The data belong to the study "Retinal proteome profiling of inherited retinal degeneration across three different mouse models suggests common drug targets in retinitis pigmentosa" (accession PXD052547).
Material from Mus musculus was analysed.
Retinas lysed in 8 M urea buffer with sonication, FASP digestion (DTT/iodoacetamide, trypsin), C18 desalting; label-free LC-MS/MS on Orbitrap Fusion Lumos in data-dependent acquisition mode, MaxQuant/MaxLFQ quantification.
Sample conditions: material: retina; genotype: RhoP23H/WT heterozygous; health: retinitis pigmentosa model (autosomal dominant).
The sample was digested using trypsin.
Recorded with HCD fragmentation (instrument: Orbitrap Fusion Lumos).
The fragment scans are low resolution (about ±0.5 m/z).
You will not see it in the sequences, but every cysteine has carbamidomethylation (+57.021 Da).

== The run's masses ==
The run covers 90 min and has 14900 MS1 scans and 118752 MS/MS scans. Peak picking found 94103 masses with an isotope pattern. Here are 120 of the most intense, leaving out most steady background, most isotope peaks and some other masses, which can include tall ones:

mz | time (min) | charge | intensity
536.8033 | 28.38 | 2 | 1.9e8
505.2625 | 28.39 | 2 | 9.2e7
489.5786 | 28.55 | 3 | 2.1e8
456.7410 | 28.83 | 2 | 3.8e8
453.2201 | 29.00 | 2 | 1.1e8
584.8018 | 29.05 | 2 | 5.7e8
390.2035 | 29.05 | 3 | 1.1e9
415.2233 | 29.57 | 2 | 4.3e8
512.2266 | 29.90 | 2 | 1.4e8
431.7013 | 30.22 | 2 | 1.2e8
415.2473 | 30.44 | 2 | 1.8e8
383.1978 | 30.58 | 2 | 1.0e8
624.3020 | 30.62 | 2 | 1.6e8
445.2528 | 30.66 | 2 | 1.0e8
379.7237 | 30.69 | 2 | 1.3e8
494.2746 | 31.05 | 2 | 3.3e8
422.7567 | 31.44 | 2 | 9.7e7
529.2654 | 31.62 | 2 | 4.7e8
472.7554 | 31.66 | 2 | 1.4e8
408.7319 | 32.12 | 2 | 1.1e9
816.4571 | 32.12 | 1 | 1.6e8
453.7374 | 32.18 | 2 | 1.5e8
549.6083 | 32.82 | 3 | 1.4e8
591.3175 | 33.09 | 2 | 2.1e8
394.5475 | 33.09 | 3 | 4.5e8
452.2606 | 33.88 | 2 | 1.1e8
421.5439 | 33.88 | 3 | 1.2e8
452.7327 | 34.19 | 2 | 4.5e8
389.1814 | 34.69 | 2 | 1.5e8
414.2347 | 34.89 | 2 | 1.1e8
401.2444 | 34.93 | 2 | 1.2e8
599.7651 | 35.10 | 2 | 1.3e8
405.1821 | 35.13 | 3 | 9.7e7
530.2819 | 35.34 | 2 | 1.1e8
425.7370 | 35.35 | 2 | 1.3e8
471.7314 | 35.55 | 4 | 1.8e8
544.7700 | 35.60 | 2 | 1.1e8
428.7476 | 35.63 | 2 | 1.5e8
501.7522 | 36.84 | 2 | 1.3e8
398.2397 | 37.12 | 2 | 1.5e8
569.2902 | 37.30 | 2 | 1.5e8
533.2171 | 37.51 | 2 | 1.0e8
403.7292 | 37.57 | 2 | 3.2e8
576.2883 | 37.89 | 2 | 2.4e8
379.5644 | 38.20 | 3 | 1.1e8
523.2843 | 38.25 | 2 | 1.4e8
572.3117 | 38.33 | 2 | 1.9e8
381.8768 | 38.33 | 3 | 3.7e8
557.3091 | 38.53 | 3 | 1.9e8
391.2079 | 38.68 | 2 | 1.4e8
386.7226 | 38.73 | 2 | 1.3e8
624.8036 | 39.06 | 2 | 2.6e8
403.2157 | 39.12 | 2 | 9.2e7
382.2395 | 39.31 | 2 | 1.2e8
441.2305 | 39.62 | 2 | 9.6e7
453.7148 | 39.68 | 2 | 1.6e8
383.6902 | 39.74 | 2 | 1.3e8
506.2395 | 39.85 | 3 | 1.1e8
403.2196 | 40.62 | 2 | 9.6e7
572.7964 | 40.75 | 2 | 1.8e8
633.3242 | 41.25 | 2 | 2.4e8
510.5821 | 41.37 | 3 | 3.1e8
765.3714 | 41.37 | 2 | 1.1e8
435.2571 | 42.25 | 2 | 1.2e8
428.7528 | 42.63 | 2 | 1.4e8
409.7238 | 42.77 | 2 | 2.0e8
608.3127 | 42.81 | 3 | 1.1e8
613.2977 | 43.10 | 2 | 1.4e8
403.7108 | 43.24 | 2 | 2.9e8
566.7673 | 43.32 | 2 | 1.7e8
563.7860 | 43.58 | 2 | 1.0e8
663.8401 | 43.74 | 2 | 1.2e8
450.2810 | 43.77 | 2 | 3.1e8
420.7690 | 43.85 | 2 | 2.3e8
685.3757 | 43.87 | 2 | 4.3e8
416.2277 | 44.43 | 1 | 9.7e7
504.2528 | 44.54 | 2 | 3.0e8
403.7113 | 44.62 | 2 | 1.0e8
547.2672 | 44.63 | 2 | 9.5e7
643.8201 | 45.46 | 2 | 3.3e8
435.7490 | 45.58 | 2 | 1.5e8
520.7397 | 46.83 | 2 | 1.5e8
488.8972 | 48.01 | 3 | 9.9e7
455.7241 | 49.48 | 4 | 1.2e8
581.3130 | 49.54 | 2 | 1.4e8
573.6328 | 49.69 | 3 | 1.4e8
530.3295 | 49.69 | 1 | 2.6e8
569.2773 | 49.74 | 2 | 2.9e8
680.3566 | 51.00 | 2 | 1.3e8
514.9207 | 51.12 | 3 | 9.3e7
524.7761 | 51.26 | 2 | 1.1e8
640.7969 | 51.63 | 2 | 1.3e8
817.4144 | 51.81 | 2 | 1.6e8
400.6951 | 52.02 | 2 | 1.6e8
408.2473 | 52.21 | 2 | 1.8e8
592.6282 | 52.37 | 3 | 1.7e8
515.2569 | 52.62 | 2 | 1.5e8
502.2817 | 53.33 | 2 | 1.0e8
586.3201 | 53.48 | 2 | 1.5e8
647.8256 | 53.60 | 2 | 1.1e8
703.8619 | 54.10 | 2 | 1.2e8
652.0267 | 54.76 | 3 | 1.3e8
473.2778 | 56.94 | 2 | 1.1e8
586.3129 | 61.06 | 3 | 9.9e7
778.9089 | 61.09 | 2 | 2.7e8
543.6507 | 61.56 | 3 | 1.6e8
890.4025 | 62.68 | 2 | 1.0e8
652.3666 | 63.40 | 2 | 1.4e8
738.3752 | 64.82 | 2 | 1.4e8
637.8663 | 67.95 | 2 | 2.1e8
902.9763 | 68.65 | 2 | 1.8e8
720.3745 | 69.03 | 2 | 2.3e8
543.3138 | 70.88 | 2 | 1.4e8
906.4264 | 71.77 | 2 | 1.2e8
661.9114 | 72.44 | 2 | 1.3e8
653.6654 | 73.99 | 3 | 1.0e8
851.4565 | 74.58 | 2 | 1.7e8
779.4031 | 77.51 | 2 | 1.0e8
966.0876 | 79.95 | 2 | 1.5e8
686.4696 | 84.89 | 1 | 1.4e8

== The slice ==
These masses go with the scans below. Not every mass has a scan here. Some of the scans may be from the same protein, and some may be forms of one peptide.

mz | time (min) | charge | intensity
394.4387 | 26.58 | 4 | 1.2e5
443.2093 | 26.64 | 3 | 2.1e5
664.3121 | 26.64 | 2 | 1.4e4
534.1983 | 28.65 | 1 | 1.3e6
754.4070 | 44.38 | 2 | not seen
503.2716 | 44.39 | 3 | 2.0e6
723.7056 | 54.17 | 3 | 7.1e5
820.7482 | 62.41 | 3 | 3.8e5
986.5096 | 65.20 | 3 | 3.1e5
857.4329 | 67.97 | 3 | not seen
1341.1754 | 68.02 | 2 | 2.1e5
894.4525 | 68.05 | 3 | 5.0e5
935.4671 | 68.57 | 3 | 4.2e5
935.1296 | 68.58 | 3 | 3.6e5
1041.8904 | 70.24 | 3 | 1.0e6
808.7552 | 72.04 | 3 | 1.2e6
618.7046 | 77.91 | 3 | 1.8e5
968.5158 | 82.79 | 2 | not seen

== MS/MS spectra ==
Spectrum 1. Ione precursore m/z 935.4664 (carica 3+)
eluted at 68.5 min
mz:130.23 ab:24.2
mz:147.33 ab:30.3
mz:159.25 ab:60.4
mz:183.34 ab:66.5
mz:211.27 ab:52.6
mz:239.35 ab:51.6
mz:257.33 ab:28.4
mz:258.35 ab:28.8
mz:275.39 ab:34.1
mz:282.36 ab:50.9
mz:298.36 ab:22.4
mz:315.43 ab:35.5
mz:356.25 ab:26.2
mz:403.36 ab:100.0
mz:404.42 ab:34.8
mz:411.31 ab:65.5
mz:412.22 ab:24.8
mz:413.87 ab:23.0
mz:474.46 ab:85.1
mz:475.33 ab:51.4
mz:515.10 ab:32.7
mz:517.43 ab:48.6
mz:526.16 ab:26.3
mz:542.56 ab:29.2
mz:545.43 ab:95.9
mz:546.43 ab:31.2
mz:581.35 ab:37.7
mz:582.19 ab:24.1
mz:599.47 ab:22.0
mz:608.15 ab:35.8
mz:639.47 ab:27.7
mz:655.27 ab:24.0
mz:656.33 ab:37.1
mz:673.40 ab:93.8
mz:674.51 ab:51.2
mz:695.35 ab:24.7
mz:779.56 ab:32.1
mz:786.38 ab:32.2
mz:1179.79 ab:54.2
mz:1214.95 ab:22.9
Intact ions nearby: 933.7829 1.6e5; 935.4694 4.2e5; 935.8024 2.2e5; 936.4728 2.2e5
Best match: THPEWQVATEPIAEWQNIQAAGAQK via the M+1 peak - 0.90
From: Deoxyguanosine kinase, mitochondrial (Dguok, Q9QX60)
Fragment ions:
mz:130.23 ab:24.2 "y1-NH3"
mz:147.33 ab:30.3 "y1"
mz:159.25 ab:60.4 "immonium W"
mz:183.34 ab:66.5 "unassigned"
mz:211.27 ab:52.6 "a2"
mz:239.35 ab:51.6 "b2"
mz:257.33 ab:28.4 "y2-H2O"
mz:258.35 ab:28.8 "y2-NH3"
mz:275.39 ab:34.1 "y2"
mz:282.36 ab:50.9 "unassigned"
mz:298.36 ab:22.4 "unassigned"
mz:315.43 ab:35.5 "unassigned"
mz:356.25 ab:26.2 "unassigned"
mz:403.36 ab:100.0 "y4"
mz:404.42 ab:34.8 "y4 13C"
mz:411.31 ab:65.5 "unassigned"
mz:412.22 ab:24.8 "unassigned"
mz:413.87 ab:23.0 "unassigned"
mz:474.46 ab:85.1 "y5"
mz:475.33 ab:51.4 "unassigned"
mz:515.10 ab:32.7 "y10^2"
mz:517.43 ab:48.6 "unassigned"
mz:526.16 ab:26.3 "b9^2"
mz:542.56 ab:29.2 "unassigned"
mz:545.43 ab:95.9 "y6"
mz:546.43 ab:31.2 "y6 13C"
mz:581.35 ab:37.7 "unassigned"
mz:582.19 ab:24.1 "unassigned"
mz:599.47 ab:22.0 "unassigned"
mz:608.15 ab:35.8 "y11^2"
mz:639.47 ab:27.7 "unassigned"
mz:655.27 ab:24.0 "unassigned"
mz:656.33 ab:37.1 "unassigned"
mz:673.40 ab:93.8 "y7"
mz:674.51 ab:51.2 "y7 13C"
mz:695.35 ab:24.7 "b12^2"
mz:779.56 ab:32.1 "b6"
mz:786.38 ab:32.2 "unassigned"
mz:1179.79 ab:54.2 "b10"
mz:1214.95 ab:22.9 "y11"

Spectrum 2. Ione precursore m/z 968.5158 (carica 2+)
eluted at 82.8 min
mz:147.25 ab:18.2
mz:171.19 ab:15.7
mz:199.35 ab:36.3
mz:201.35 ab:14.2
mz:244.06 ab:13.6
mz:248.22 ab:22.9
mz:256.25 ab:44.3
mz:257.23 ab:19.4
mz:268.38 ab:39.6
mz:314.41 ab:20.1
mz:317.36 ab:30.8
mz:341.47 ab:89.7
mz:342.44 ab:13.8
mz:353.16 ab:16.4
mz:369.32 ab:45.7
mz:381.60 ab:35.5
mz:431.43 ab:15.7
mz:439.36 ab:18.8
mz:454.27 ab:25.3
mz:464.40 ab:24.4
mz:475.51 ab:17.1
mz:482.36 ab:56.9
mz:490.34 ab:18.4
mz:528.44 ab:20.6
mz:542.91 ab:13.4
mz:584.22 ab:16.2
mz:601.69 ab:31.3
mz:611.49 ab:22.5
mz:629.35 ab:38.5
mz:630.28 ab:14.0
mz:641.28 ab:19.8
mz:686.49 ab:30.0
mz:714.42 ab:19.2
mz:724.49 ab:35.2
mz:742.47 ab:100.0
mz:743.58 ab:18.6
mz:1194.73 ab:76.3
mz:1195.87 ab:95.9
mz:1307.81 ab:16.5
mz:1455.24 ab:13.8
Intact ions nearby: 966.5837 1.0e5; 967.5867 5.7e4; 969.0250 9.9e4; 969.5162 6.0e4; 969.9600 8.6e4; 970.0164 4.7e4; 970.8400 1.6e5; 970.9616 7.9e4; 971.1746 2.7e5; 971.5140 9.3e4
Best match: TPGIIFIPGYLSN[Deamidated]MNGIK - 0.50; else TPGIIFIPGYLSNMN[Deamidated]GIK - 0.40
From: Palmitoyl-protein thioesterase ABHD10, mitochondrial (Abhd10, Q6PE15)
Fragment ions for the leading candidate:
mz:147.25 ab:18.2 "y1"
mz:171.19 ab:15.7 "a2"
mz:199.35 ab:36.3 "b2"
mz:201.35 ab:14.2 "unassigned"
mz:244.06 ab:13.6 "unassigned"
mz:248.22 ab:22.9 "unassigned"
mz:256.25 ab:44.3 "b3"
mz:257.23 ab:19.4 "unassigned"
mz:268.38 ab:39.6 "unassigned"
mz:314.41 ab:20.1 "unassigned"
mz:317.36 ab:30.8 "y3"
mz:341.47 ab:89.7 "unassigned"
mz:342.44 ab:13.8 "unassigned"
mz:353.16 ab:16.4 "unassigned"
mz:369.32 ab:45.7 "b4"
mz:381.60 ab:35.5 "unassigned"
mz:431.43 ab:15.7 "y4"
mz:439.36 ab:18.8 "unassigned"
mz:454.27 ab:25.3 "unassigned"
mz:464.40 ab:24.4 "b5-H2O"
mz:475.51 ab:17.1 "unassigned"
mz:482.36 ab:56.9 "b5"
mz:490.34 ab:18.4 "unassigned"
mz:528.44 ab:20.6 "unassigned"
mz:542.91 ab:13.4 "unassigned"
mz:584.22 ab:16.2 "unassigned"
mz:601.69 ab:31.3 "unassigned"
mz:611.49 ab:22.5 "b6-H2O"
mz:629.35 ab:38.5 "b6"
mz:630.28 ab:14.0 "b6 13C"
mz:641.28 ab:19.8 "unassigned"
mz:686.49 ab:30.0 "unassigned"
mz:714.42 ab:19.2 "unassigned"
mz:724.49 ab:35.2 "b7-H2O"
mz:742.47 ab:100.0 "b7"
mz:743.58 ab:18.6 "b7 13C"
mz:1194.73 ab:76.3 "y11"
mz:1195.87 ab:95.9 "unassigned"
mz:1307.81 ab:16.5 "y12"
mz:1455.24 ab:13.8 "unassigned"

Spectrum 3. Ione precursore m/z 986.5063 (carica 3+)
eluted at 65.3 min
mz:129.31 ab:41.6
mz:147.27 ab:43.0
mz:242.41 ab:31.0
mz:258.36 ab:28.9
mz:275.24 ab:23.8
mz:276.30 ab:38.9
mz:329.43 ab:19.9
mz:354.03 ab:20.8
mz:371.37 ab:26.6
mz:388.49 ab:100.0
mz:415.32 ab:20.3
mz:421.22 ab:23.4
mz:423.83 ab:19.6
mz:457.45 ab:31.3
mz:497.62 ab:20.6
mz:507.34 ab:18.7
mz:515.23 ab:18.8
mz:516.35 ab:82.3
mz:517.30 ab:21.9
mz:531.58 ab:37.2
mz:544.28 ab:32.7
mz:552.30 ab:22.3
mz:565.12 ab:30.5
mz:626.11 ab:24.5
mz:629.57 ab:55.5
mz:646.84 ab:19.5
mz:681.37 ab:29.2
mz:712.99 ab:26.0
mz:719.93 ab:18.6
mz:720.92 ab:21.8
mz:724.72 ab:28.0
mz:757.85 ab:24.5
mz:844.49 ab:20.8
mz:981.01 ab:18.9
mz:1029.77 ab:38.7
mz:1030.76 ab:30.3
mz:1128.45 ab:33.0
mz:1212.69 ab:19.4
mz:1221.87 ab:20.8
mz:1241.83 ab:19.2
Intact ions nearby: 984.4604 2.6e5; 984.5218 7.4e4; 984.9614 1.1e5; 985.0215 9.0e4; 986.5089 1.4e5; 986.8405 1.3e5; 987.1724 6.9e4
Best match: FKAELTNSGSPYYQELVGQSQLQLQK via the M+1 peak - 0.80
From: Interphotoreceptor matrix proteoglycan 1 (Impg1, Q8R1W8), if the peptide is right
Fragment ions:
mz:129.31 ab:41.6 "y1-H2O"
mz:147.27 ab:43.0 "y1"
mz:242.41 ab:31.0 "unassigned"
mz:258.36 ab:28.9 "b2-H2O or y2-NH3"
mz:275.24 ab:23.8 "y2"
mz:276.30 ab:38.9 "b2"
mz:329.43 ab:19.9 "b3-H2O"
mz:354.03 ab:20.8 "unassigned"
mz:371.37 ab:26.6 "y3-NH3"
mz:388.49 ab:100.0 "y3"
mz:415.32 ab:20.3 "unassigned"
mz:421.22 ab:23.4 "unassigned"
mz:423.83 ab:19.6 "unassigned"
mz:457.45 ab:31.3 "unassigned"
mz:497.62 ab:20.6 "unassigned"
mz:507.34 ab:18.7 "unassigned"
mz:515.23 ab:18.8 "unassigned"
mz:516.35 ab:82.3 "y4"
mz:517.30 ab:21.9 "y4 13C"
mz:531.58 ab:37.2 "unassigned"
mz:544.28 ab:32.7 "unassigned"
mz:552.30 ab:22.3 "unassigned"
mz:565.12 ab:30.5 "y10^2"
mz:626.11 ab:24.5 "unassigned"
mz:629.57 ab:55.5 "y5"
mz:646.84 ab:19.5 "unassigned"
mz:681.37 ab:29.2 "unassigned"
mz:712.99 ab:26.0 "unassigned"
mz:719.93 ab:18.6 "unassigned"
mz:720.92 ab:21.8 "b13-H2O^2"
mz:724.72 ab:28.0 "unassigned"
mz:757.85 ab:24.5 "y6"
mz:844.49 ab:20.8 "y7"
mz:981.01 ab:18.9 "unassigned"
mz:1029.77 ab:38.7 "y9"
mz:1030.76 ab:30.3 "y9 13C"
mz:1128.45 ab:33.0 "y10"
mz:1212.69 ab:19.4 "unassigned"
mz:1221.87 ab:20.8 "unassigned"
mz:1241.83 ab:19.2 "y11"

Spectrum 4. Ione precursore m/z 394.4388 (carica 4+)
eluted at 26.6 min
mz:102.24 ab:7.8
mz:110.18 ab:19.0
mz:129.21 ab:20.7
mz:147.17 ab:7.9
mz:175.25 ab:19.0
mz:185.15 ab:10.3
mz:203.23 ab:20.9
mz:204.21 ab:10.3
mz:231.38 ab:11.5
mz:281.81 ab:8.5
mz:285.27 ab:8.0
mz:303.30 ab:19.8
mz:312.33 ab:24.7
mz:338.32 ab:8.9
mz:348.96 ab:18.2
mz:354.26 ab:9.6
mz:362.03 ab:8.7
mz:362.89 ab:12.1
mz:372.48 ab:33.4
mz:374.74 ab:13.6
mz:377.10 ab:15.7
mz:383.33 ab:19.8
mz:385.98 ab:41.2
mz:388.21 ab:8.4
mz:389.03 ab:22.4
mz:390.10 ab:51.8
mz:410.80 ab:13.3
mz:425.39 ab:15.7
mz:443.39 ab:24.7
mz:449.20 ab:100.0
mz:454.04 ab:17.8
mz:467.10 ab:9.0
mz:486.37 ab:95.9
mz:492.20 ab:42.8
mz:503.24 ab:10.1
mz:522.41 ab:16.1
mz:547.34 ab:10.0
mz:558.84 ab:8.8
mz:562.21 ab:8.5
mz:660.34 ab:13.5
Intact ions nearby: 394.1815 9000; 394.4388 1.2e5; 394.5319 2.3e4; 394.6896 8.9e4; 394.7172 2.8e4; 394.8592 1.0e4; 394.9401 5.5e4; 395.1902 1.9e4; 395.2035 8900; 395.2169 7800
Best match: TEDDAHKSEHLHR - 0.99
From: RNA-binding protein 12 (Rbm12, Q8R4X3)
Fragment ions:
mz:102.24 ab:7.8 "unassigned"
mz:110.18 ab:19.0 "immonium H"
mz:129.21 ab:20.7 "unassigned"
mz:147.17 ab:7.9 "unassigned"
mz:175.25 ab:19.0 "y1"
mz:185.15 ab:10.3 "unassigned"
mz:203.23 ab:20.9 "a2"
mz:204.21 ab:10.3 "unassigned"
mz:231.38 ab:11.5 "b2 or b4^2"
mz:281.81 ab:8.5 "y4^2"
mz:285.27 ab:8.0 "unassigned"
mz:303.30 ab:19.8 "unassigned"
mz:312.33 ab:24.7 "y2"
mz:338.32 ab:8.9 "unassigned"
mz:348.96 ab:18.2 "y8^3"
mz:354.26 ab:9.6 "unassigned"
mz:362.03 ab:8.7 "unassigned"
mz:362.89 ab:12.1 "unassigned"
mz:372.48 ab:33.4 "y9^3"
mz:374.74 ab:13.6 "unassigned"
mz:377.10 ab:15.7 "unassigned"
mz:383.33 ab:19.8 "unassigned"
mz:385.98 ab:41.2 "unassigned"
mz:388.21 ab:8.4 "unassigned"
mz:389.03 ab:22.4 "unassigned"
mz:390.10 ab:51.8 "unassigned"
mz:410.80 ab:13.3 "unassigned"
mz:425.39 ab:15.7 "y3"
mz:443.39 ab:24.7 "unassigned"
mz:449.20 ab:100.0 "y11^3"
mz:454.04 ab:17.8 "y7^2"
mz:467.10 ab:9.0 "unassigned"
mz:486.37 ab:95.9 "unassigned"
mz:492.20 ab:42.8 "y12^3"
mz:503.24 ab:10.1 "unassigned"
mz:522.41 ab:16.1 "y8^2"
mz:547.34 ab:10.0 "unassigned"
mz:558.84 ab:8.8 "unassigned"
mz:562.21 ab:8.5 "unassigned"
mz:660.34 ab:13.5 "unassigned"

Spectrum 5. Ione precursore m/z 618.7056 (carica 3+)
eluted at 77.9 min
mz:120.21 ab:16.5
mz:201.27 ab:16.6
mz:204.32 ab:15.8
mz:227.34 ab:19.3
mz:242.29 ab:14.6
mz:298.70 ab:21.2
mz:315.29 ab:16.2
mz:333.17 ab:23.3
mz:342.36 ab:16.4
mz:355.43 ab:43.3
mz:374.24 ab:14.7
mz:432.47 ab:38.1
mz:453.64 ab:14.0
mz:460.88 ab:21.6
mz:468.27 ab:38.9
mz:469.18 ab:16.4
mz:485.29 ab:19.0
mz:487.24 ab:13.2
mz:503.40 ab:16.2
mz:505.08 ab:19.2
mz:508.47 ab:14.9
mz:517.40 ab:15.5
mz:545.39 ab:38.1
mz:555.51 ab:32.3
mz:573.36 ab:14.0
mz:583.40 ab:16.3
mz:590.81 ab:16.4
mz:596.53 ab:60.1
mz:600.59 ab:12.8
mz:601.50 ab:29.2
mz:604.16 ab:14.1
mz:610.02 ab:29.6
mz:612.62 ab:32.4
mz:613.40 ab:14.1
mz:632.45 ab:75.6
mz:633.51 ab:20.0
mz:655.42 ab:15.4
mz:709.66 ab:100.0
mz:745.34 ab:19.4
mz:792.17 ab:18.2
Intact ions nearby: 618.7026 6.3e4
Best match: KLIIQLLDGDLSLVEGK - 0.99
From: Interphotoreceptor matrix proteoglycan 1 (Impg1, Q8R1W8)
Fragment ions:
mz:120.21 ab:16.5 "unassigned"
mz:201.27 ab:16.6 "unassigned"
mz:204.32 ab:15.8 "y2"
mz:227.34 ab:19.3 "unassigned"
mz:242.29 ab:14.6 "b2"
mz:298.70 ab:21.2 "b5^2"
mz:315.29 ab:16.2 "y3-H2O"
mz:333.17 ab:23.3 "y3"
mz:342.36 ab:16.4 "unassigned"
mz:355.43 ab:43.3 "b3 or b6^2"
mz:374.24 ab:14.7 "unassigned"
mz:432.47 ab:38.1 "y4"
mz:453.64 ab:14.0 "unassigned"
mz:460.88 ab:21.6 "unassigned"
mz:468.27 ab:38.9 "b4"
mz:469.18 ab:16.4 "b4 13C"
mz:485.29 ab:19.0 "unassigned"
mz:487.24 ab:13.2 "unassigned"
mz:503.40 ab:16.2 "unassigned"
mz:505.08 ab:19.2 "unassigned"
mz:508.47 ab:14.9 "unassigned"
mz:517.40 ab:15.5 "unassigned"
mz:545.39 ab:38.1 "y5"
mz:555.51 ab:32.3 "b10^2"
mz:573.36 ab:14.0 "y11^2"
mz:583.40 ab:16.3 "unassigned"
mz:590.81 ab:16.4 "unassigned"
mz:596.53 ab:60.1 "b5"
mz:600.59 ab:12.8 "unassigned"
mz:601.50 ab:29.2 "unassigned"
mz:604.16 ab:14.1 "unassigned"
mz:610.02 ab:29.6 "unassigned"
mz:612.62 ab:32.4 "unassigned"
mz:613.40 ab:14.1 "unassigned"
mz:632.45 ab:75.6 "y6"
mz:633.51 ab:20.0 "y6 13C"
mz:655.42 ab:15.4 "b12^2"
mz:709.66 ab:100.0 "b6"
mz:745.34 ab:19.4 "y7"
mz:792.17 ab:18.2 "unassigned"

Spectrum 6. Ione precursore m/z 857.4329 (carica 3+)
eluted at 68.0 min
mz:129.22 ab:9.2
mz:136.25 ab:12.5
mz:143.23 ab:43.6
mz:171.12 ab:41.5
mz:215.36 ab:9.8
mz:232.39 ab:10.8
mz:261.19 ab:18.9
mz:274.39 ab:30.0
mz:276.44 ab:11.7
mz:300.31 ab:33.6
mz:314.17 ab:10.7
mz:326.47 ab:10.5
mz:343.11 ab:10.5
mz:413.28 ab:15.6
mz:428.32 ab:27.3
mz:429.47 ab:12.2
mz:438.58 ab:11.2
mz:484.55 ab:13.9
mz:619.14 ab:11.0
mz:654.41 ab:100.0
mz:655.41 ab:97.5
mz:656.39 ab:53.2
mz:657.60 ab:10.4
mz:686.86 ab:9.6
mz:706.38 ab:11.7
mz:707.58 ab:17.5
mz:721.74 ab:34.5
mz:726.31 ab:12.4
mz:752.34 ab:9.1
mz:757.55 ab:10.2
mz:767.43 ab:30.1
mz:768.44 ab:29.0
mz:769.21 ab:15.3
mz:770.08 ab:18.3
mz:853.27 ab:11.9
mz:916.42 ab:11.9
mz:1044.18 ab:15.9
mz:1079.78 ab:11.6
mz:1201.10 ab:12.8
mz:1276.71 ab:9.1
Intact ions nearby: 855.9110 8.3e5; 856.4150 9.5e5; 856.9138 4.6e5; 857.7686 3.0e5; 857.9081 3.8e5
Best match: GIELAYLQQLHSQHEDWFINK via the M+1 peak - 0.40; else GIELAYLQQLHSQ[Deamidated]HEDWFINK - 0.25; else GIELAYLQ[Deamidated]QLHSQHEDWFINK - 0.05; else GIELAYLQQ[Deamidated]LHSQHEDWFINK - 0.05
From: Deoxyguanosine kinase, mitochondrial (Dguok, Q9QX60), if the peptide is right
Fragment ions for the leading candidate:
mz:129.22 ab:9.2 "y1-H2O"
mz:136.25 ab:12.5 "immonium Y"
mz:143.23 ab:43.6 "a2"
mz:171.12 ab:41.5 "b2"
mz:215.36 ab:9.8 "unassigned"
mz:232.39 ab:10.8 "unassigned"
mz:261.19 ab:18.9 "y2"
mz:274.39 ab:30.0 "unassigned"
mz:276.44 ab:11.7 "unassigned"
mz:300.31 ab:33.6 "b3"
mz:314.17 ab:10.7 "unassigned"
mz:326.47 ab:10.5 "unassigned"
mz:343.11 ab:10.5 "unassigned"
mz:413.28 ab:15.6 "b4"
mz:428.32 ab:27.3 "unassigned"
mz:429.47 ab:12.2 "unassigned"
mz:438.58 ab:11.2 "unassigned"
mz:484.55 ab:13.9 "b5"
mz:619.14 ab:11.0 "unassigned"
mz:654.41 ab:100.0 "unassigned"
mz:655.41 ab:97.5 "unassigned"
mz:656.39 ab:53.2 "unassigned"
mz:657.60 ab:10.4 "unassigned"
mz:686.86 ab:9.6 "unassigned"
mz:706.38 ab:11.7 "unassigned"
mz:707.58 ab:17.5 "y5"
mz:721.74 ab:34.5 "unassigned"
mz:726.31 ab:12.4 "unassigned"
mz:752.34 ab:9.1 "unassigned"
mz:757.55 ab:10.2 "y18^3"
mz:767.43 ab:30.1 "unassigned"
mz:768.44 ab:29.0 "unassigned"
mz:769.21 ab:15.3 "unassigned"
mz:770.08 ab:18.3 "unassigned"
mz:853.27 ab:11.9 "unassigned"
mz:916.42 ab:11.9 "unassigned"
mz:1044.18 ab:15.9 "unassigned"
mz:1079.78 ab:11.6 "unassigned"
mz:1201.10 ab:12.8 "unassigned"
mz:1276.71 ab:9.1 "unassigned"

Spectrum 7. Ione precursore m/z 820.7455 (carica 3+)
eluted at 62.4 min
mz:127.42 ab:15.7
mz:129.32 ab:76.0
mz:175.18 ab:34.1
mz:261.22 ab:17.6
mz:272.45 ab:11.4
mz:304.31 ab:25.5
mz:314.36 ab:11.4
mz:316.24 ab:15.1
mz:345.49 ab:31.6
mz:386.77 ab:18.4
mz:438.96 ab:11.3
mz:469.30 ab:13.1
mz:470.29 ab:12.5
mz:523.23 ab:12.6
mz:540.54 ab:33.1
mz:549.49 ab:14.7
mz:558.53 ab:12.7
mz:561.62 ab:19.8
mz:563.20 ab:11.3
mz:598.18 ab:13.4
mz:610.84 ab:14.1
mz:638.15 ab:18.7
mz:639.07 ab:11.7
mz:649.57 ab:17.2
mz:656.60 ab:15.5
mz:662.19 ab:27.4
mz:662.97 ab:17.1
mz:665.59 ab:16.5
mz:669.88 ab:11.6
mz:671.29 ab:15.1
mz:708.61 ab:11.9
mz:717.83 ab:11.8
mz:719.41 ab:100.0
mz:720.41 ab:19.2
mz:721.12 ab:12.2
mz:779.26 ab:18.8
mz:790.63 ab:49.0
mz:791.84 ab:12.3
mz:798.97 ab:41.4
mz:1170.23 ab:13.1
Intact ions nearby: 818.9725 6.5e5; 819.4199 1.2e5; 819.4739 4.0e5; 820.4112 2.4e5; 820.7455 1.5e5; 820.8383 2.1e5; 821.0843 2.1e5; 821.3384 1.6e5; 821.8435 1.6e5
Best match: ALKPPCDLSMQSVEIAGTTDGIR via the M+1 peak - 0.45; else ALKPPCDLSMQ[Deamidated]SVEIAGTTDGIR - 0.25
From: Long-chain-fatty-acid--CoA ligase 1 (Acsl1, P41216), if the peptide is right
Fragment ions for the leading candidate:
mz:127.42 ab:15.7 "unassigned"
mz:129.32 ab:76.0 "unassigned"
mz:175.18 ab:34.1 "y1"
mz:261.22 ab:17.6 "unassigned"
mz:272.45 ab:11.4 "unassigned"
mz:304.31 ab:25.5 "unassigned"
mz:314.36 ab:11.4 "unassigned"
mz:316.24 ab:15.1 "unassigned"
mz:345.49 ab:31.6 "y3"
mz:386.77 ab:18.4 "unassigned"
mz:438.96 ab:11.3 "unassigned"
mz:469.30 ab:13.1 "unassigned"
mz:470.29 ab:12.5 "unassigned"
mz:523.23 ab:12.6 "unassigned"
mz:540.54 ab:33.1 "unassigned"
mz:549.49 ab:14.7 "unassigned"
mz:558.53 ab:12.7 "unassigned"
mz:561.62 ab:19.8 "y5"
mz:563.20 ab:11.3 "unassigned"
mz:598.18 ab:13.4 "unassigned"
mz:610.84 ab:14.1 "unassigned"
mz:638.15 ab:18.7 "unassigned"
mz:639.07 ab:11.7 "unassigned"
mz:649.57 ab:17.2 "b6-H2O"
mz:656.60 ab:15.5 "unassigned"
mz:662.19 ab:27.4 "unassigned"
mz:662.97 ab:17.1 "unassigned"
mz:665.59 ab:16.5 "unassigned"
mz:669.88 ab:11.6 "unassigned"
mz:671.29 ab:15.1 "unassigned"
mz:708.61 ab:11.9 "unassigned"
mz:717.83 ab:11.8 "unassigned"
mz:719.41 ab:100.0 "y7"
mz:720.41 ab:19.2 "y7 13C"
mz:721.12 ab:12.2 "unassigned"
mz:779.26 ab:18.8 "b14^2"
mz:790.63 ab:49.0 "y8"
mz:791.84 ab:12.3 "unassigned"
mz:798.97 ab:41.4 "unassigned"
mz:1170.23 ab:13.1 "unassigned"

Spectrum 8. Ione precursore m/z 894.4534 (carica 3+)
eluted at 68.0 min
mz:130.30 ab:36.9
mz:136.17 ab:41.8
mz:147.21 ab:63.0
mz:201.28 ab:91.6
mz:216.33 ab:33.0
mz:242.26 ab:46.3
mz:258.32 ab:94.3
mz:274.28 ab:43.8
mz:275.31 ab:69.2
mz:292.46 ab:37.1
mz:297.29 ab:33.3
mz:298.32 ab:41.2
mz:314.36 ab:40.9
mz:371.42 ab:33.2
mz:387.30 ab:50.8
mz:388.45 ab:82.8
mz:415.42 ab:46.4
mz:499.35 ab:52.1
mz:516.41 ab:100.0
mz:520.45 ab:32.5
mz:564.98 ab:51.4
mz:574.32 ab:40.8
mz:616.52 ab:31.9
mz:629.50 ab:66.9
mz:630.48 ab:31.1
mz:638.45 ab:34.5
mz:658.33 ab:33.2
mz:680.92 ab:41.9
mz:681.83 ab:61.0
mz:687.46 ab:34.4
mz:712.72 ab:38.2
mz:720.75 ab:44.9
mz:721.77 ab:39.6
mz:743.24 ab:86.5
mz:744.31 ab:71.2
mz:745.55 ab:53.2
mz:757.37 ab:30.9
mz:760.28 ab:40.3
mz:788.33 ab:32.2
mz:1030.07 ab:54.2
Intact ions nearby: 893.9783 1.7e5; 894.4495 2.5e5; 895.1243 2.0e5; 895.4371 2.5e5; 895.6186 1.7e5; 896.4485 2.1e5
Best match: AELTNSGSPYYQELVGQSQLQLQK - 0.99
From: Interphotoreceptor matrix proteoglycan 1 (Impg1, Q8R1W8)
Fragment ions:
mz:130.30 ab:36.9 "unassigned"
mz:136.17 ab:41.8 "immonium Y"
mz:147.21 ab:63.0 "y1"
mz:201.28 ab:91.6 "b2"
mz:216.33 ab:33.0 "unassigned"
mz:242.26 ab:46.3 "unassigned"
mz:258.32 ab:94.3 "unassigned"
mz:274.28 ab:43.8 "unassigned"
mz:275.31 ab:69.2 "y2"
mz:292.46 ab:37.1 "unassigned"
mz:297.29 ab:33.3 "unassigned"
mz:298.32 ab:41.2 "unassigned"
mz:314.36 ab:40.9 "b3"
mz:371.42 ab:33.2 "unassigned"
mz:387.30 ab:50.8 "unassigned"
mz:388.45 ab:82.8 "y3"
mz:415.42 ab:46.4 "b4"
mz:499.35 ab:52.1 "unassigned"
mz:516.41 ab:100.0 "y4"
mz:520.45 ab:32.5 "unassigned"
mz:564.98 ab:51.4 "unassigned"
mz:574.32 ab:40.8 "unassigned"
mz:616.52 ab:31.9 "b6"
mz:629.50 ab:66.9 "y5"
mz:630.48 ab:31.1 "y5 13C"
mz:638.45 ab:34.5 "unassigned"
mz:658.33 ab:33.2 "unassigned"
mz:680.92 ab:41.9 "unassigned"
mz:681.83 ab:61.0 "unassigned"
mz:687.46 ab:34.4 "unassigned"
mz:712.72 ab:38.2 "unassigned"
mz:720.75 ab:44.9 "unassigned"
mz:721.77 ab:39.6 "unassigned"
mz:743.24 ab:86.5 "unassigned"
mz:744.31 ab:71.2 "unassigned"
mz:745.55 ab:53.2 "unassigned"
mz:757.37 ab:30.9 "unassigned"
mz:760.28 ab:40.3 "unassigned"
mz:788.33 ab:32.2 "unassigned"
mz:1030.07 ab:54.2 "unassigned"

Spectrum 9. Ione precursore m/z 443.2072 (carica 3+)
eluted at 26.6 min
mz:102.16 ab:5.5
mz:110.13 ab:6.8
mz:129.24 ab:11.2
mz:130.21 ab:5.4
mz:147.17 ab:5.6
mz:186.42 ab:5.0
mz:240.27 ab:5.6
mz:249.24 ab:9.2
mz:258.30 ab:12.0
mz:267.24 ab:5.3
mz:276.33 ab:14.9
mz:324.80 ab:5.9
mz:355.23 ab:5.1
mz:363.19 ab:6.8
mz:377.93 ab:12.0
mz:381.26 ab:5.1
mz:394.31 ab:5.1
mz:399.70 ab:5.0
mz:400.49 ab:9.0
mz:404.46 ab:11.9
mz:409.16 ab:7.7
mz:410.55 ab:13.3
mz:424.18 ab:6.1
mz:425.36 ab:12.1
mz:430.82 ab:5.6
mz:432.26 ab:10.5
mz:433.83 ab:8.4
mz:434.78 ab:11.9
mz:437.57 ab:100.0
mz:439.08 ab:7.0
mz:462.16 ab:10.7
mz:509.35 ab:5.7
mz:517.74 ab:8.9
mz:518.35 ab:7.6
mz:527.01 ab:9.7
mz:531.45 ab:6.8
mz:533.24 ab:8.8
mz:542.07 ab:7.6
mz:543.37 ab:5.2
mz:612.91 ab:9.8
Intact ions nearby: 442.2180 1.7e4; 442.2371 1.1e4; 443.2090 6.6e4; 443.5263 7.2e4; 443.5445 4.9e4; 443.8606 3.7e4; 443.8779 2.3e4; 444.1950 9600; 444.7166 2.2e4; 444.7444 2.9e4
Best match: EHNVAEEKDEK - 0.95
From: Syntaxin-binding protein 5 (Stxbp5, Q8K400)
Fragment ions:
mz:102.16 ab:5.5 "a1"
mz:110.13 ab:6.8 "immonium H"
mz:129.24 ab:11.2 "unassigned"
mz:130.21 ab:5.4 "unassigned"
mz:147.17 ab:5.6 "y1"
mz:186.42 ab:5.0 "unassigned"
mz:240.27 ab:5.6 "unassigned"
mz:249.24 ab:9.2 "b2-H2O"
mz:258.30 ab:12.0 "unassigned"
mz:267.24 ab:5.3 "unassigned"
mz:276.33 ab:14.9 "b5^2 or y2"
mz:324.80 ab:5.9 "y5^2"
mz:355.23 ab:5.1 "unassigned"
mz:363.19 ab:6.8 "b3-H2O"
mz:377.93 ab:12.0 "unassigned"
mz:381.26 ab:5.1 "b3"
mz:394.31 ab:5.1 "unassigned"
mz:399.70 ab:5.0 "unassigned"
mz:400.49 ab:9.0 "y10^3"
mz:404.46 ab:11.9 "unassigned"
mz:409.16 ab:7.7 "unassigned"
mz:410.55 ab:13.3 "unassigned"
mz:424.18 ab:6.1 "unassigned"
mz:425.36 ab:12.1 "unassigned"
mz:430.82 ab:5.6 "unassigned"
mz:432.26 ab:10.5 "unassigned"
mz:433.83 ab:8.4 "unassigned"
mz:434.78 ab:11.9 "unassigned"
mz:437.57 ab:100.0 "precursor-H2O^3"
mz:439.08 ab:7.0 "unassigned"
mz:462.16 ab:10.7 "b4-H2O"
mz:509.35 ab:5.7 "unassigned"
mz:517.74 ab:8.9 "b9-H2O^2"
mz:518.35 ab:7.6 "unassigned"
mz:527.01 ab:9.7 "b9^2"
mz:531.45 ab:6.8 "y9^2"
mz:533.24 ab:8.8 "b5-H2O"
mz:542.07 ab:7.6 "unassigned"
mz:543.37 ab:5.2 "unassigned"
mz:612.91 ab:9.8 "unassigned"

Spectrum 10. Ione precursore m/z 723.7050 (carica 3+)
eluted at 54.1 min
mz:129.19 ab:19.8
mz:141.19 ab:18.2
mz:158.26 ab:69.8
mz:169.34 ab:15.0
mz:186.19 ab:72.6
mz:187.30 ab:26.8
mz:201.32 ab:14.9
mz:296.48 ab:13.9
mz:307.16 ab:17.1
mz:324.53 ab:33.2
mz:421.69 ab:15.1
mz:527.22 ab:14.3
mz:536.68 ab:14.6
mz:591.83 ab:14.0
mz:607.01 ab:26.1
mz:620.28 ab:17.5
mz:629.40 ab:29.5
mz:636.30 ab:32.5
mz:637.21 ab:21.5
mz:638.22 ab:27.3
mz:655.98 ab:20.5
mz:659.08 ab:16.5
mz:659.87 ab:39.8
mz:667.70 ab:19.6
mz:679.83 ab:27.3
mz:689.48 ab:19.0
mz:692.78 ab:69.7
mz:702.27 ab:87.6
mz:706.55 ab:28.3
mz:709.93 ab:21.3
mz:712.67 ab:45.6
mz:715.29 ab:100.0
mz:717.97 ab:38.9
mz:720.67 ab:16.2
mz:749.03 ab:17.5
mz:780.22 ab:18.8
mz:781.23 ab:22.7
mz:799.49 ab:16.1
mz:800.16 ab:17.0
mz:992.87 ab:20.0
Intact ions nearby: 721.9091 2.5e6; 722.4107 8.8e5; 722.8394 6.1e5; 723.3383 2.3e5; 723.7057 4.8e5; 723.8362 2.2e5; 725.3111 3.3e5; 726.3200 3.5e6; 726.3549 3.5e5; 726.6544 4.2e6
Best match: NAGQTVTIIAQYKPEEYSR via the M+1 peak - 0.50
From: Disks large homolog 4 (Dlg4, Q62108), if the peptide is right
Fragment ions:
mz:129.19 ab:19.8 "unassigned"
mz:141.19 ab:18.2 "unassigned"
mz:158.26 ab:69.8 "a2"
mz:169.34 ab:15.0 "unassigned"
mz:186.19 ab:72.6 "b2"
mz:187.30 ab:26.8 "unassigned"
mz:201.32 ab:14.9 "unassigned"
mz:296.48 ab:13.9 "unassigned"
mz:307.16 ab:17.1 "unassigned"
mz:324.53 ab:33.2 "unassigned"
mz:421.69 ab:15.1 "unassigned"
mz:527.22 ab:14.3 "unassigned"
mz:536.68 ab:14.6 "unassigned"
mz:591.83 ab:14.0 "unassigned"
mz:607.01 ab:26.1 "unassigned"
mz:620.28 ab:17.5 "unassigned"
mz:629.40 ab:29.5 "unassigned"
mz:636.30 ab:32.5 "y10^2"
mz:637.21 ab:21.5 "unassigned"
mz:638.22 ab:27.3 "unassigned"
mz:655.98 ab:20.5 "unassigned"
mz:659.08 ab:16.5 "unassigned"
mz:659.87 ab:39.8 "unassigned"
mz:667.70 ab:19.6 "unassigned"
mz:679.83 ab:27.3 "unassigned"
mz:689.48 ab:19.0 "unassigned"
mz:692.78 ab:69.7 "y11^2"
mz:702.27 ab:87.6 "unassigned"
mz:706.55 ab:28.3 "unassigned"
mz:709.93 ab:21.3 "unassigned"
mz:712.67 ab:45.6 "unassigned"
mz:715.29 ab:100.0 "unassigned"
mz:717.97 ab:38.9 "unassigned"
mz:720.67 ab:16.2 "unassigned"
mz:749.03 ab:17.5 "y12^2"
mz:780.22 ab:18.8 "y6"
mz:781.23 ab:22.7 "unassigned"
mz:799.49 ab:16.1 "unassigned"
mz:800.16 ab:17.0 "unassigned"
mz:992.87 ab:20.0 "unassigned"

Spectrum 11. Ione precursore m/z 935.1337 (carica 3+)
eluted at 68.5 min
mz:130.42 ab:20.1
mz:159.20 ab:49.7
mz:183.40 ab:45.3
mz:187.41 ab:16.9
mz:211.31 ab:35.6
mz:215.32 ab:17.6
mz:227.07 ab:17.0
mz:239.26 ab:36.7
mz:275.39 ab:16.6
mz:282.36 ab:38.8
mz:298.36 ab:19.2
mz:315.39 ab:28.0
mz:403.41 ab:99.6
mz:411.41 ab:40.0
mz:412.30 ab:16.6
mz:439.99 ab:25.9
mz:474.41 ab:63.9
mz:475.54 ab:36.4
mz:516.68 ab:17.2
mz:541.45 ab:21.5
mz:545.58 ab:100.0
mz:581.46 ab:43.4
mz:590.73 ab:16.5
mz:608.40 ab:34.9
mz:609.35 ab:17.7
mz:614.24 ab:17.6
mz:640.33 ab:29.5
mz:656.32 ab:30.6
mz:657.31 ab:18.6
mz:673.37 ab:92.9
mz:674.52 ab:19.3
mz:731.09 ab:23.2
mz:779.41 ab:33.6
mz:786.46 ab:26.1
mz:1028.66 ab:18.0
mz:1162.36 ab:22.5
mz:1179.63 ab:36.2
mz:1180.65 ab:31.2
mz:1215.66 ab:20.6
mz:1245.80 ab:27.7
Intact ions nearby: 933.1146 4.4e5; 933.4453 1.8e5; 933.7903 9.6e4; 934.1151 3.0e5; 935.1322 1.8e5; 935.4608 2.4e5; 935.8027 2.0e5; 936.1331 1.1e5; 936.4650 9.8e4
Best match: THPEWQVATEPIAEWQNIQAAGAQK - 0.99
From: Deoxyguanosine kinase, mitochondrial (Dguok, Q9QX60)
Fragment ions:
mz:130.42 ab:20.1 "unassigned"
mz:159.20 ab:49.7 "immonium W"
mz:183.40 ab:45.3 "unassigned"
mz:187.41 ab:16.9 "unassigned"
mz:211.31 ab:35.6 "a2"
mz:215.32 ab:17.6 "unassigned"
mz:227.07 ab:17.0 "unassigned"
mz:239.26 ab:36.7 "b2"
mz:275.39 ab:16.6 "y2"
mz:282.36 ab:38.8 "unassigned"
mz:298.36 ab:19.2 "unassigned"
mz:315.39 ab:28.0 "unassigned"
mz:403.41 ab:99.6 "y4"
mz:411.41 ab:40.0 "unassigned"
mz:412.30 ab:16.6 "unassigned"
mz:439.99 ab:25.9 "b7^2"
mz:474.41 ab:63.9 "y5"
mz:475.54 ab:36.4 "unassigned"
mz:516.68 ab:17.2 "unassigned"
mz:541.45 ab:21.5 "unassigned"
mz:545.58 ab:100.0 "y6"
mz:581.46 ab:43.4 "unassigned"
mz:590.73 ab:16.5 "b10^2"
mz:608.40 ab:34.9 "unassigned"
mz:609.35 ab:17.7 "unassigned"
mz:614.24 ab:17.6 "unassigned"
mz:640.33 ab:29.5 "unassigned"
mz:656.32 ab:30.6 "unassigned"
mz:657.31 ab:18.6 "unassigned"
mz:673.37 ab:92.9 "y7"
mz:674.52 ab:19.3 "y7 13C"
mz:731.09 ab:23.2 "b13^2"
mz:779.41 ab:33.6 "b6"
mz:786.46 ab:26.1 "y8"
mz:1028.66 ab:18.0 "y10"
mz:1162.36 ab:22.5 "unassigned"
mz:1179.63 ab:36.2 "b10"
mz:1180.65 ab:31.2 "b10 13C"
mz:1215.66 ab:20.6 "unassigned"
mz:1245.80 ab:27.7 "unassigned"

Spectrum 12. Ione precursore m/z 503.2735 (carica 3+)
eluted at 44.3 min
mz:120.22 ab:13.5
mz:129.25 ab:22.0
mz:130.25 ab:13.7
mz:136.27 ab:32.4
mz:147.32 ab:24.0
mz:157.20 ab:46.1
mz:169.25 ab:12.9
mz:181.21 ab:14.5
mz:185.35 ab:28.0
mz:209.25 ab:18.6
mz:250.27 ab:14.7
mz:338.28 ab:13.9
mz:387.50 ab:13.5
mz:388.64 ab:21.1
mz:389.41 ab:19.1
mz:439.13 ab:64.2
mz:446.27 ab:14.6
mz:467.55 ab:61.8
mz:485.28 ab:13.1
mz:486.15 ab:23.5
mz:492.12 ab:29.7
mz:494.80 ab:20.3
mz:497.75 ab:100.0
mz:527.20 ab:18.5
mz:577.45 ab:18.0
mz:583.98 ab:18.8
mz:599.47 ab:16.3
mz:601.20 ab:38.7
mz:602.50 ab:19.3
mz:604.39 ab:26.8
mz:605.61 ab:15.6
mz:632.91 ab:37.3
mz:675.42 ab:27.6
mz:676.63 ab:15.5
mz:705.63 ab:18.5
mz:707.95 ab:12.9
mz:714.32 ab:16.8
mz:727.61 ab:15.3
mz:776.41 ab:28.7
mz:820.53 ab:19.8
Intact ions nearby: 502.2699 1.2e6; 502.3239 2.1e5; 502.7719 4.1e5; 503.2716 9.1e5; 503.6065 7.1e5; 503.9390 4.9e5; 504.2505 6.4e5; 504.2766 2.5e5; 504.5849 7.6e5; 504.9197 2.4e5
Best match: QPETYLTATDLKK - 0.99
From: Interphotoreceptor matrix proteoglycan 1 (Impg1, Q8R1W8)
Fragment ions:
mz:120.22 ab:13.5 "unassigned"
mz:129.25 ab:22.0 "unassigned"
mz:130.25 ab:13.7 "unassigned"
mz:136.27 ab:32.4 "immonium Y"
mz:147.32 ab:24.0 "y1"
mz:157.20 ab:46.1 "unassigned"
mz:169.25 ab:12.9 "unassigned"
mz:181.21 ab:14.5 "unassigned"
mz:185.35 ab:28.0 "unassigned"
mz:209.25 ab:18.6 "unassigned"
mz:250.27 ab:14.7 "unassigned"
mz:338.28 ab:13.9 "y6^2 or b3-NH3"
mz:387.50 ab:13.5 "unassigned"
mz:388.64 ab:21.1 "unassigned"
mz:389.41 ab:19.1 "unassigned"
mz:439.13 ab:64.2 "b4-NH3"
mz:446.27 ab:14.6 "unassigned"
mz:467.55 ab:61.8 "unassigned"
mz:485.28 ab:13.1 "y4-H2O"
mz:486.15 ab:23.5 "unassigned"
mz:492.12 ab:29.7 "unassigned"
mz:494.80 ab:20.3 "unassigned"
mz:497.75 ab:100.0 "unassigned"
mz:527.20 ab:18.5 "y9^2"
mz:577.45 ab:18.0 "y10^2"
mz:583.98 ab:18.8 "unassigned"
mz:599.47 ab:16.3 "unassigned"
mz:601.20 ab:38.7 "b5-H2O"
mz:602.50 ab:19.3 "unassigned"
mz:604.39 ab:26.8 "y5"
mz:605.61 ab:15.6 "unassigned"
mz:632.91 ab:37.3 "y11-H2O^2"
mz:675.42 ab:27.6 "y6"
mz:676.63 ab:15.5 "unassigned"
mz:705.63 ab:18.5 "unassigned"
mz:707.95 ab:12.9 "unassigned"
mz:714.32 ab:16.8 "b6-H2O"
mz:727.61 ab:15.3 "unassigned"
mz:776.41 ab:28.7 "y7"
mz:820.53 ab:19.8 "unassigned"

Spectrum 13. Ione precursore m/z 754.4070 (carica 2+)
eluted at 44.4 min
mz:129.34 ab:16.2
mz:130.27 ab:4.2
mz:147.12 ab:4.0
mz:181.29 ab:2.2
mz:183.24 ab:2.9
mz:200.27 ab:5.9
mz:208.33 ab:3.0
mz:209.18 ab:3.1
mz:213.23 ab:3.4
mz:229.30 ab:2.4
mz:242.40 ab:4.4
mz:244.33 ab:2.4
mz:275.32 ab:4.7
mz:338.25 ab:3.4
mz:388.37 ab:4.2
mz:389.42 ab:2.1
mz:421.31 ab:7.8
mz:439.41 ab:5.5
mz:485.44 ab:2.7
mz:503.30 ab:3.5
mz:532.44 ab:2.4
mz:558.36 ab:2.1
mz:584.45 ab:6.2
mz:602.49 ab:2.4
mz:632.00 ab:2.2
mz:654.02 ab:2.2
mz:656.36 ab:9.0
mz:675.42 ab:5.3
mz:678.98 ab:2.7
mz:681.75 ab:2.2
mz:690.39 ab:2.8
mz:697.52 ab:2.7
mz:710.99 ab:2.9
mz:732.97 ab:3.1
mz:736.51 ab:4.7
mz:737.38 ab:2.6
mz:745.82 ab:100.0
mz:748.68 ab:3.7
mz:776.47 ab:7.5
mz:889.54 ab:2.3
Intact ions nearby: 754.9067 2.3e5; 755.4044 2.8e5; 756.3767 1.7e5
The same neutral mass as scan 12, in a different charge state and at about the same time. Recurring here: that scan's y1, y6 and y7.
Best match: QPETYLTATDLKK - 0.99
From: Interphotoreceptor matrix proteoglycan 1 (Impg1, Q8R1W8)
Fragment ions:
mz:129.34 ab:16.2 "unassigned"
mz:130.27 ab:4.2 "unassigned"
mz:147.12 ab:4.0 "y1"
mz:181.29 ab:2.2 "unassigned"
mz:183.24 ab:2.9 "unassigned"
mz:200.27 ab:5.9 "unassigned"
mz:208.33 ab:3.0 "unassigned"
mz:209.18 ab:3.1 "b2-NH3"
mz:213.23 ab:3.4 "unassigned"
mz:229.30 ab:2.4 "unassigned"
mz:242.40 ab:4.4 "unassigned"
mz:244.33 ab:2.4 "unassigned"
mz:275.32 ab:4.7 "y2"
mz:338.25 ab:3.4 "unassigned"
mz:388.37 ab:4.2 "y3"
mz:389.42 ab:2.1 "unassigned"
mz:421.31 ab:7.8 "unassigned"
mz:439.41 ab:5.5 "unassigned"
mz:485.44 ab:2.7 "unassigned"
mz:503.30 ab:3.5 "y4"
mz:532.44 ab:2.4 "unassigned"
mz:558.36 ab:2.1 "unassigned"
mz:584.45 ab:6.2 "unassigned"
mz:602.49 ab:2.4 "unassigned"
mz:632.00 ab:2.2 "unassigned"
mz:654.02 ab:2.2 "unassigned"
mz:656.36 ab:9.0 "unassigned"
mz:675.42 ab:5.3 "y6"
mz:678.98 ab:2.7 "unassigned"
mz:681.75 ab:2.2 "unassigned"
mz:690.39 ab:2.8 "y12^2"
mz:697.52 ab:2.7 "unassigned"
mz:710.99 ab:2.9 "unassigned"
mz:732.97 ab:3.1 "unassigned"
mz:736.51 ab:4.7 "unassigned"
mz:737.38 ab:2.6 "unassigned"
mz:745.82 ab:100.0 "precursor-H2O^2"
mz:748.68 ab:3.7 "unassigned"
mz:776.47 ab:7.5 "y7"
mz:889.54 ab:2.3 "y8"

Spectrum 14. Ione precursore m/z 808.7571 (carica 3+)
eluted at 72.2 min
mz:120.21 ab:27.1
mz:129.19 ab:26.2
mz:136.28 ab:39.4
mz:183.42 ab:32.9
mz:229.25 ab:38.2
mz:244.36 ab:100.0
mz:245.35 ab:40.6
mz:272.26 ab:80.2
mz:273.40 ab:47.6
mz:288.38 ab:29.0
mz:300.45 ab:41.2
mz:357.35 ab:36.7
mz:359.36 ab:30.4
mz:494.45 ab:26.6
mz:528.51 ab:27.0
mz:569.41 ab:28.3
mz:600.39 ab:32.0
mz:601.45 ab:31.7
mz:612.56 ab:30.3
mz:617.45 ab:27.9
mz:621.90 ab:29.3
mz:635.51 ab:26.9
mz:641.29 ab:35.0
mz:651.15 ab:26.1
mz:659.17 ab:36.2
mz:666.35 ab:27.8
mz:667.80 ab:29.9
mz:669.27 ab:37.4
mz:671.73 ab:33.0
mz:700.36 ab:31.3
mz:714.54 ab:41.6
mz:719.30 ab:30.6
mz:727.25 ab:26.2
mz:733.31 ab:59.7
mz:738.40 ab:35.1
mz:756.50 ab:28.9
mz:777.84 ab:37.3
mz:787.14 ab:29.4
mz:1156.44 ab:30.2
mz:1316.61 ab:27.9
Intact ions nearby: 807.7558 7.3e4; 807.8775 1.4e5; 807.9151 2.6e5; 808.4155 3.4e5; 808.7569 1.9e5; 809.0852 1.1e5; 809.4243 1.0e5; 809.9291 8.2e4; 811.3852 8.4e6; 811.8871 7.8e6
Best match: IGDYVQQHGGVSLVEQLLQDPK via the M+1 peak - 0.25
From: Histidine--tRNA ligase, cytoplasmic (Hars1, Q61035), if the peptide is right
Fragment ions:
mz:120.21 ab:27.1 "unassigned"
mz:129.19 ab:26.2 "y1-H2O"
mz:136.28 ab:39.4 "immonium Y"
mz:183.42 ab:32.9 "unassigned"
mz:229.25 ab:38.2 "unassigned"
mz:244.36 ab:100.0 "y2"
mz:245.35 ab:40.6 "unassigned"
mz:272.26 ab:80.2 "unassigned"
mz:273.40 ab:47.6 "unassigned"
mz:288.38 ab:29.0 "unassigned"
mz:300.45 ab:41.2 "unassigned"
mz:357.35 ab:36.7 "y6^2"
mz:359.36 ab:30.4 "y3"
mz:494.45 ab:26.6 "unassigned"
mz:528.51 ab:27.0 "b10^2"
mz:569.41 ab:28.3 "unassigned"
mz:600.39 ab:32.0 "y5"
mz:601.45 ab:31.7 "unassigned"
mz:612.56 ab:30.3 "b12-H2O^2"
mz:617.45 ab:27.9 "unassigned"
mz:621.90 ab:29.3 "unassigned"
mz:635.51 ab:26.9 "y11^2"
mz:641.29 ab:35.0 "unassigned"
mz:651.15 ab:26.1 "unassigned"
mz:659.17 ab:36.2 "y18^3"
mz:666.35 ab:27.8 "unassigned"
mz:667.80 ab:29.9 "unassigned"
mz:669.27 ab:37.4 "unassigned"
mz:671.73 ab:33.0 "unassigned"
mz:700.36 ab:31.3 "unassigned"
mz:714.54 ab:41.6 "unassigned"
mz:719.30 ab:30.6 "unassigned"
mz:727.25 ab:26.2 "b14^2"
mz:733.31 ab:59.7 "unassigned"
mz:738.40 ab:35.1 "unassigned"
mz:756.50 ab:28.9 "unassigned"
mz:777.84 ab:37.3 "unassigned"
mz:787.14 ab:29.4 "unassigned"
mz:1156.44 ab:30.2 "unassigned"
mz:1316.61 ab:27.9 "unassigned"

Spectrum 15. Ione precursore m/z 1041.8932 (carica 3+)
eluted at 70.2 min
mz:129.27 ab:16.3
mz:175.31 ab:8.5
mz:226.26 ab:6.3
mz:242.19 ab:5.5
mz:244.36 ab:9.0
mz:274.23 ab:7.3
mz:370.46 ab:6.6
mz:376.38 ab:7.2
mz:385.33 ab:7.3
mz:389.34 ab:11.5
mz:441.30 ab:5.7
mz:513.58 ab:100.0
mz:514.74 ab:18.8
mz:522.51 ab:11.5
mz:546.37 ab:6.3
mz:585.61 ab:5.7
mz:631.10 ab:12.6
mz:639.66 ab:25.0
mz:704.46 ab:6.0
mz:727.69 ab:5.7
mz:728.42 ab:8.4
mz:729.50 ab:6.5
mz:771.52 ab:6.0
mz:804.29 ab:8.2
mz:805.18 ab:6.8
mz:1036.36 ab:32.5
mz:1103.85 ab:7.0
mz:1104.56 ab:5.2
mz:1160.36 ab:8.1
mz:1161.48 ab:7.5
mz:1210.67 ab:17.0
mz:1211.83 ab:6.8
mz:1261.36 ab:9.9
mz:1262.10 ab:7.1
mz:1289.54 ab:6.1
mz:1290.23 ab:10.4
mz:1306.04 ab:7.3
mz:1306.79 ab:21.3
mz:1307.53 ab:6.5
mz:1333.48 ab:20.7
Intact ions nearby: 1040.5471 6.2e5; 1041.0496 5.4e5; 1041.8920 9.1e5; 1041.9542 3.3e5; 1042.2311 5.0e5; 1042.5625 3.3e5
Best match: KDGSASGTTLLEALDCILPPTRPTDKPLR via the M+1 peak - 0.30
From: Elongation factor 1-alpha 1 (Eef1a1, P10126), if the peptide is right
Fragment ions:
mz:129.27 ab:16.3 "unassigned"
mz:175.31 ab:8.5 "y1"
mz:226.26 ab:6.3 "b2-H2O"
mz:242.19 ab:5.5 "unassigned"
mz:244.36 ab:9.0 "b2"
mz:274.23 ab:7.3 "unassigned"
mz:370.46 ab:6.6 "b4-H2O"
mz:376.38 ab:7.2 "unassigned"
mz:385.33 ab:7.3 "y3"
mz:389.34 ab:11.5 "unassigned"
mz:441.30 ab:5.7 "b5-H2O"
mz:513.58 ab:100.0 "y4"
mz:514.74 ab:18.8 "y4 13C"
mz:522.51 ab:11.5 "unassigned"
mz:546.37 ab:6.3 "b6"
mz:585.61 ab:5.7 "unassigned"
mz:631.10 ab:12.6 "unassigned"
mz:639.66 ab:25.0 "y11^2"
mz:704.46 ab:6.0 "b8"
mz:727.69 ab:5.7 "unassigned"
mz:728.42 ab:8.4 "unassigned"
mz:729.50 ab:6.5 "unassigned"
mz:771.52 ab:6.0 "unassigned"
mz:804.29 ab:8.2 "unassigned"
mz:805.18 ab:6.8 "unassigned"
mz:1036.36 ab:32.5 "unassigned"
mz:1103.85 ab:7.0 "unassigned"
mz:1104.56 ab:5.2 "unassigned"
mz:1160.36 ab:8.1 "unassigned"
mz:1161.48 ab:7.5 "unassigned"
mz:1210.67 ab:17.0 "y21^2"
mz:1211.83 ab:6.8 "unassigned"
mz:1261.36 ab:9.9 "unassigned"
mz:1262.10 ab:7.1 "unassigned"
mz:1289.54 ab:6.1 "y23^2"
mz:1290.23 ab:10.4 "unassigned"
mz:1306.04 ab:7.3 "b25^2"
mz:1306.79 ab:21.3 "unassigned"
mz:1307.53 ab:6.5 "unassigned"
mz:1333.48 ab:20.7 "unassigned"

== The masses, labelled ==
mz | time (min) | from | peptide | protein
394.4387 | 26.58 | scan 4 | TEDDAHKSEHLHR | Rbm12
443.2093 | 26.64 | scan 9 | EHNVAEEKDEK | Stxbp5
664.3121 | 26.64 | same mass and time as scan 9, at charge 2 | EHNVAEEKDEK | Stxbp5
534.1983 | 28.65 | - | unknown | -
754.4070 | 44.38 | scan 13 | QPETYLTATDLKK | Impg1
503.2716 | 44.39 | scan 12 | QPETYLTATDLKK | Impg1
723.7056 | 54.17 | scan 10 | NAGQTVTIIAQYKPEEYSR via the M+1 peak (only a guess) | Dlg4, if the peptide is right
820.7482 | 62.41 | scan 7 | ALKPPCDLSMQSVEIAGTTDGIR via the M+1 peak (only a guess) | Acsl1, if the peptide is right
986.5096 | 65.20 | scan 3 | FKAELTNSGSPYYQELVGQSQLQLQK via the M+1 peak (uncertain) | Impg1, if the peptide is right
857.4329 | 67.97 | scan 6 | GIELAYLQQLHSQHEDWFINK via the M+1 peak (only a guess) | Dguok, if the peptide is right
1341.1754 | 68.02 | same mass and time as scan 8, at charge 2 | AELTNSGSPYYQELVGQSQLQLQK | Impg1
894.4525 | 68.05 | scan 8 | AELTNSGSPYYQELVGQSQLQLQK | Impg1
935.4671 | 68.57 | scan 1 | THPEWQVATEPIAEWQNIQAAGAQK via the M+1 peak | Dguok
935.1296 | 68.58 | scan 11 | THPEWQVATEPIAEWQNIQAAGAQK | Dguok
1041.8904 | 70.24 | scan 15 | KDGSASGTTLLEALDCILPPTRPTDKPLR via the M+1 peak (only a guess) | Eef1a1, if the peptide is right
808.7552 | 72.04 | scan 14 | IGDYVQQHGGVSLVEQLLQDPK via the M+1 peak (only a guess) | Hars1, if the peptide is right
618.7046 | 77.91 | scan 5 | KLIIQLLDGDLSLVEGK | Impg1
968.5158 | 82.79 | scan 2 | TPGIIFIPGYLSN[Deamidated]MNGIK (site uncertain) | Abhd10

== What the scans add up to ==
- Scans 5, 8, 12 and 13: 3 peptides of Interphotoreceptor matrix proteoglycan 1 (Impg1, Q8R1W8). These scans cover residues 252-275 and 347-375 of its 798 residues. Scan 3 may belong here too.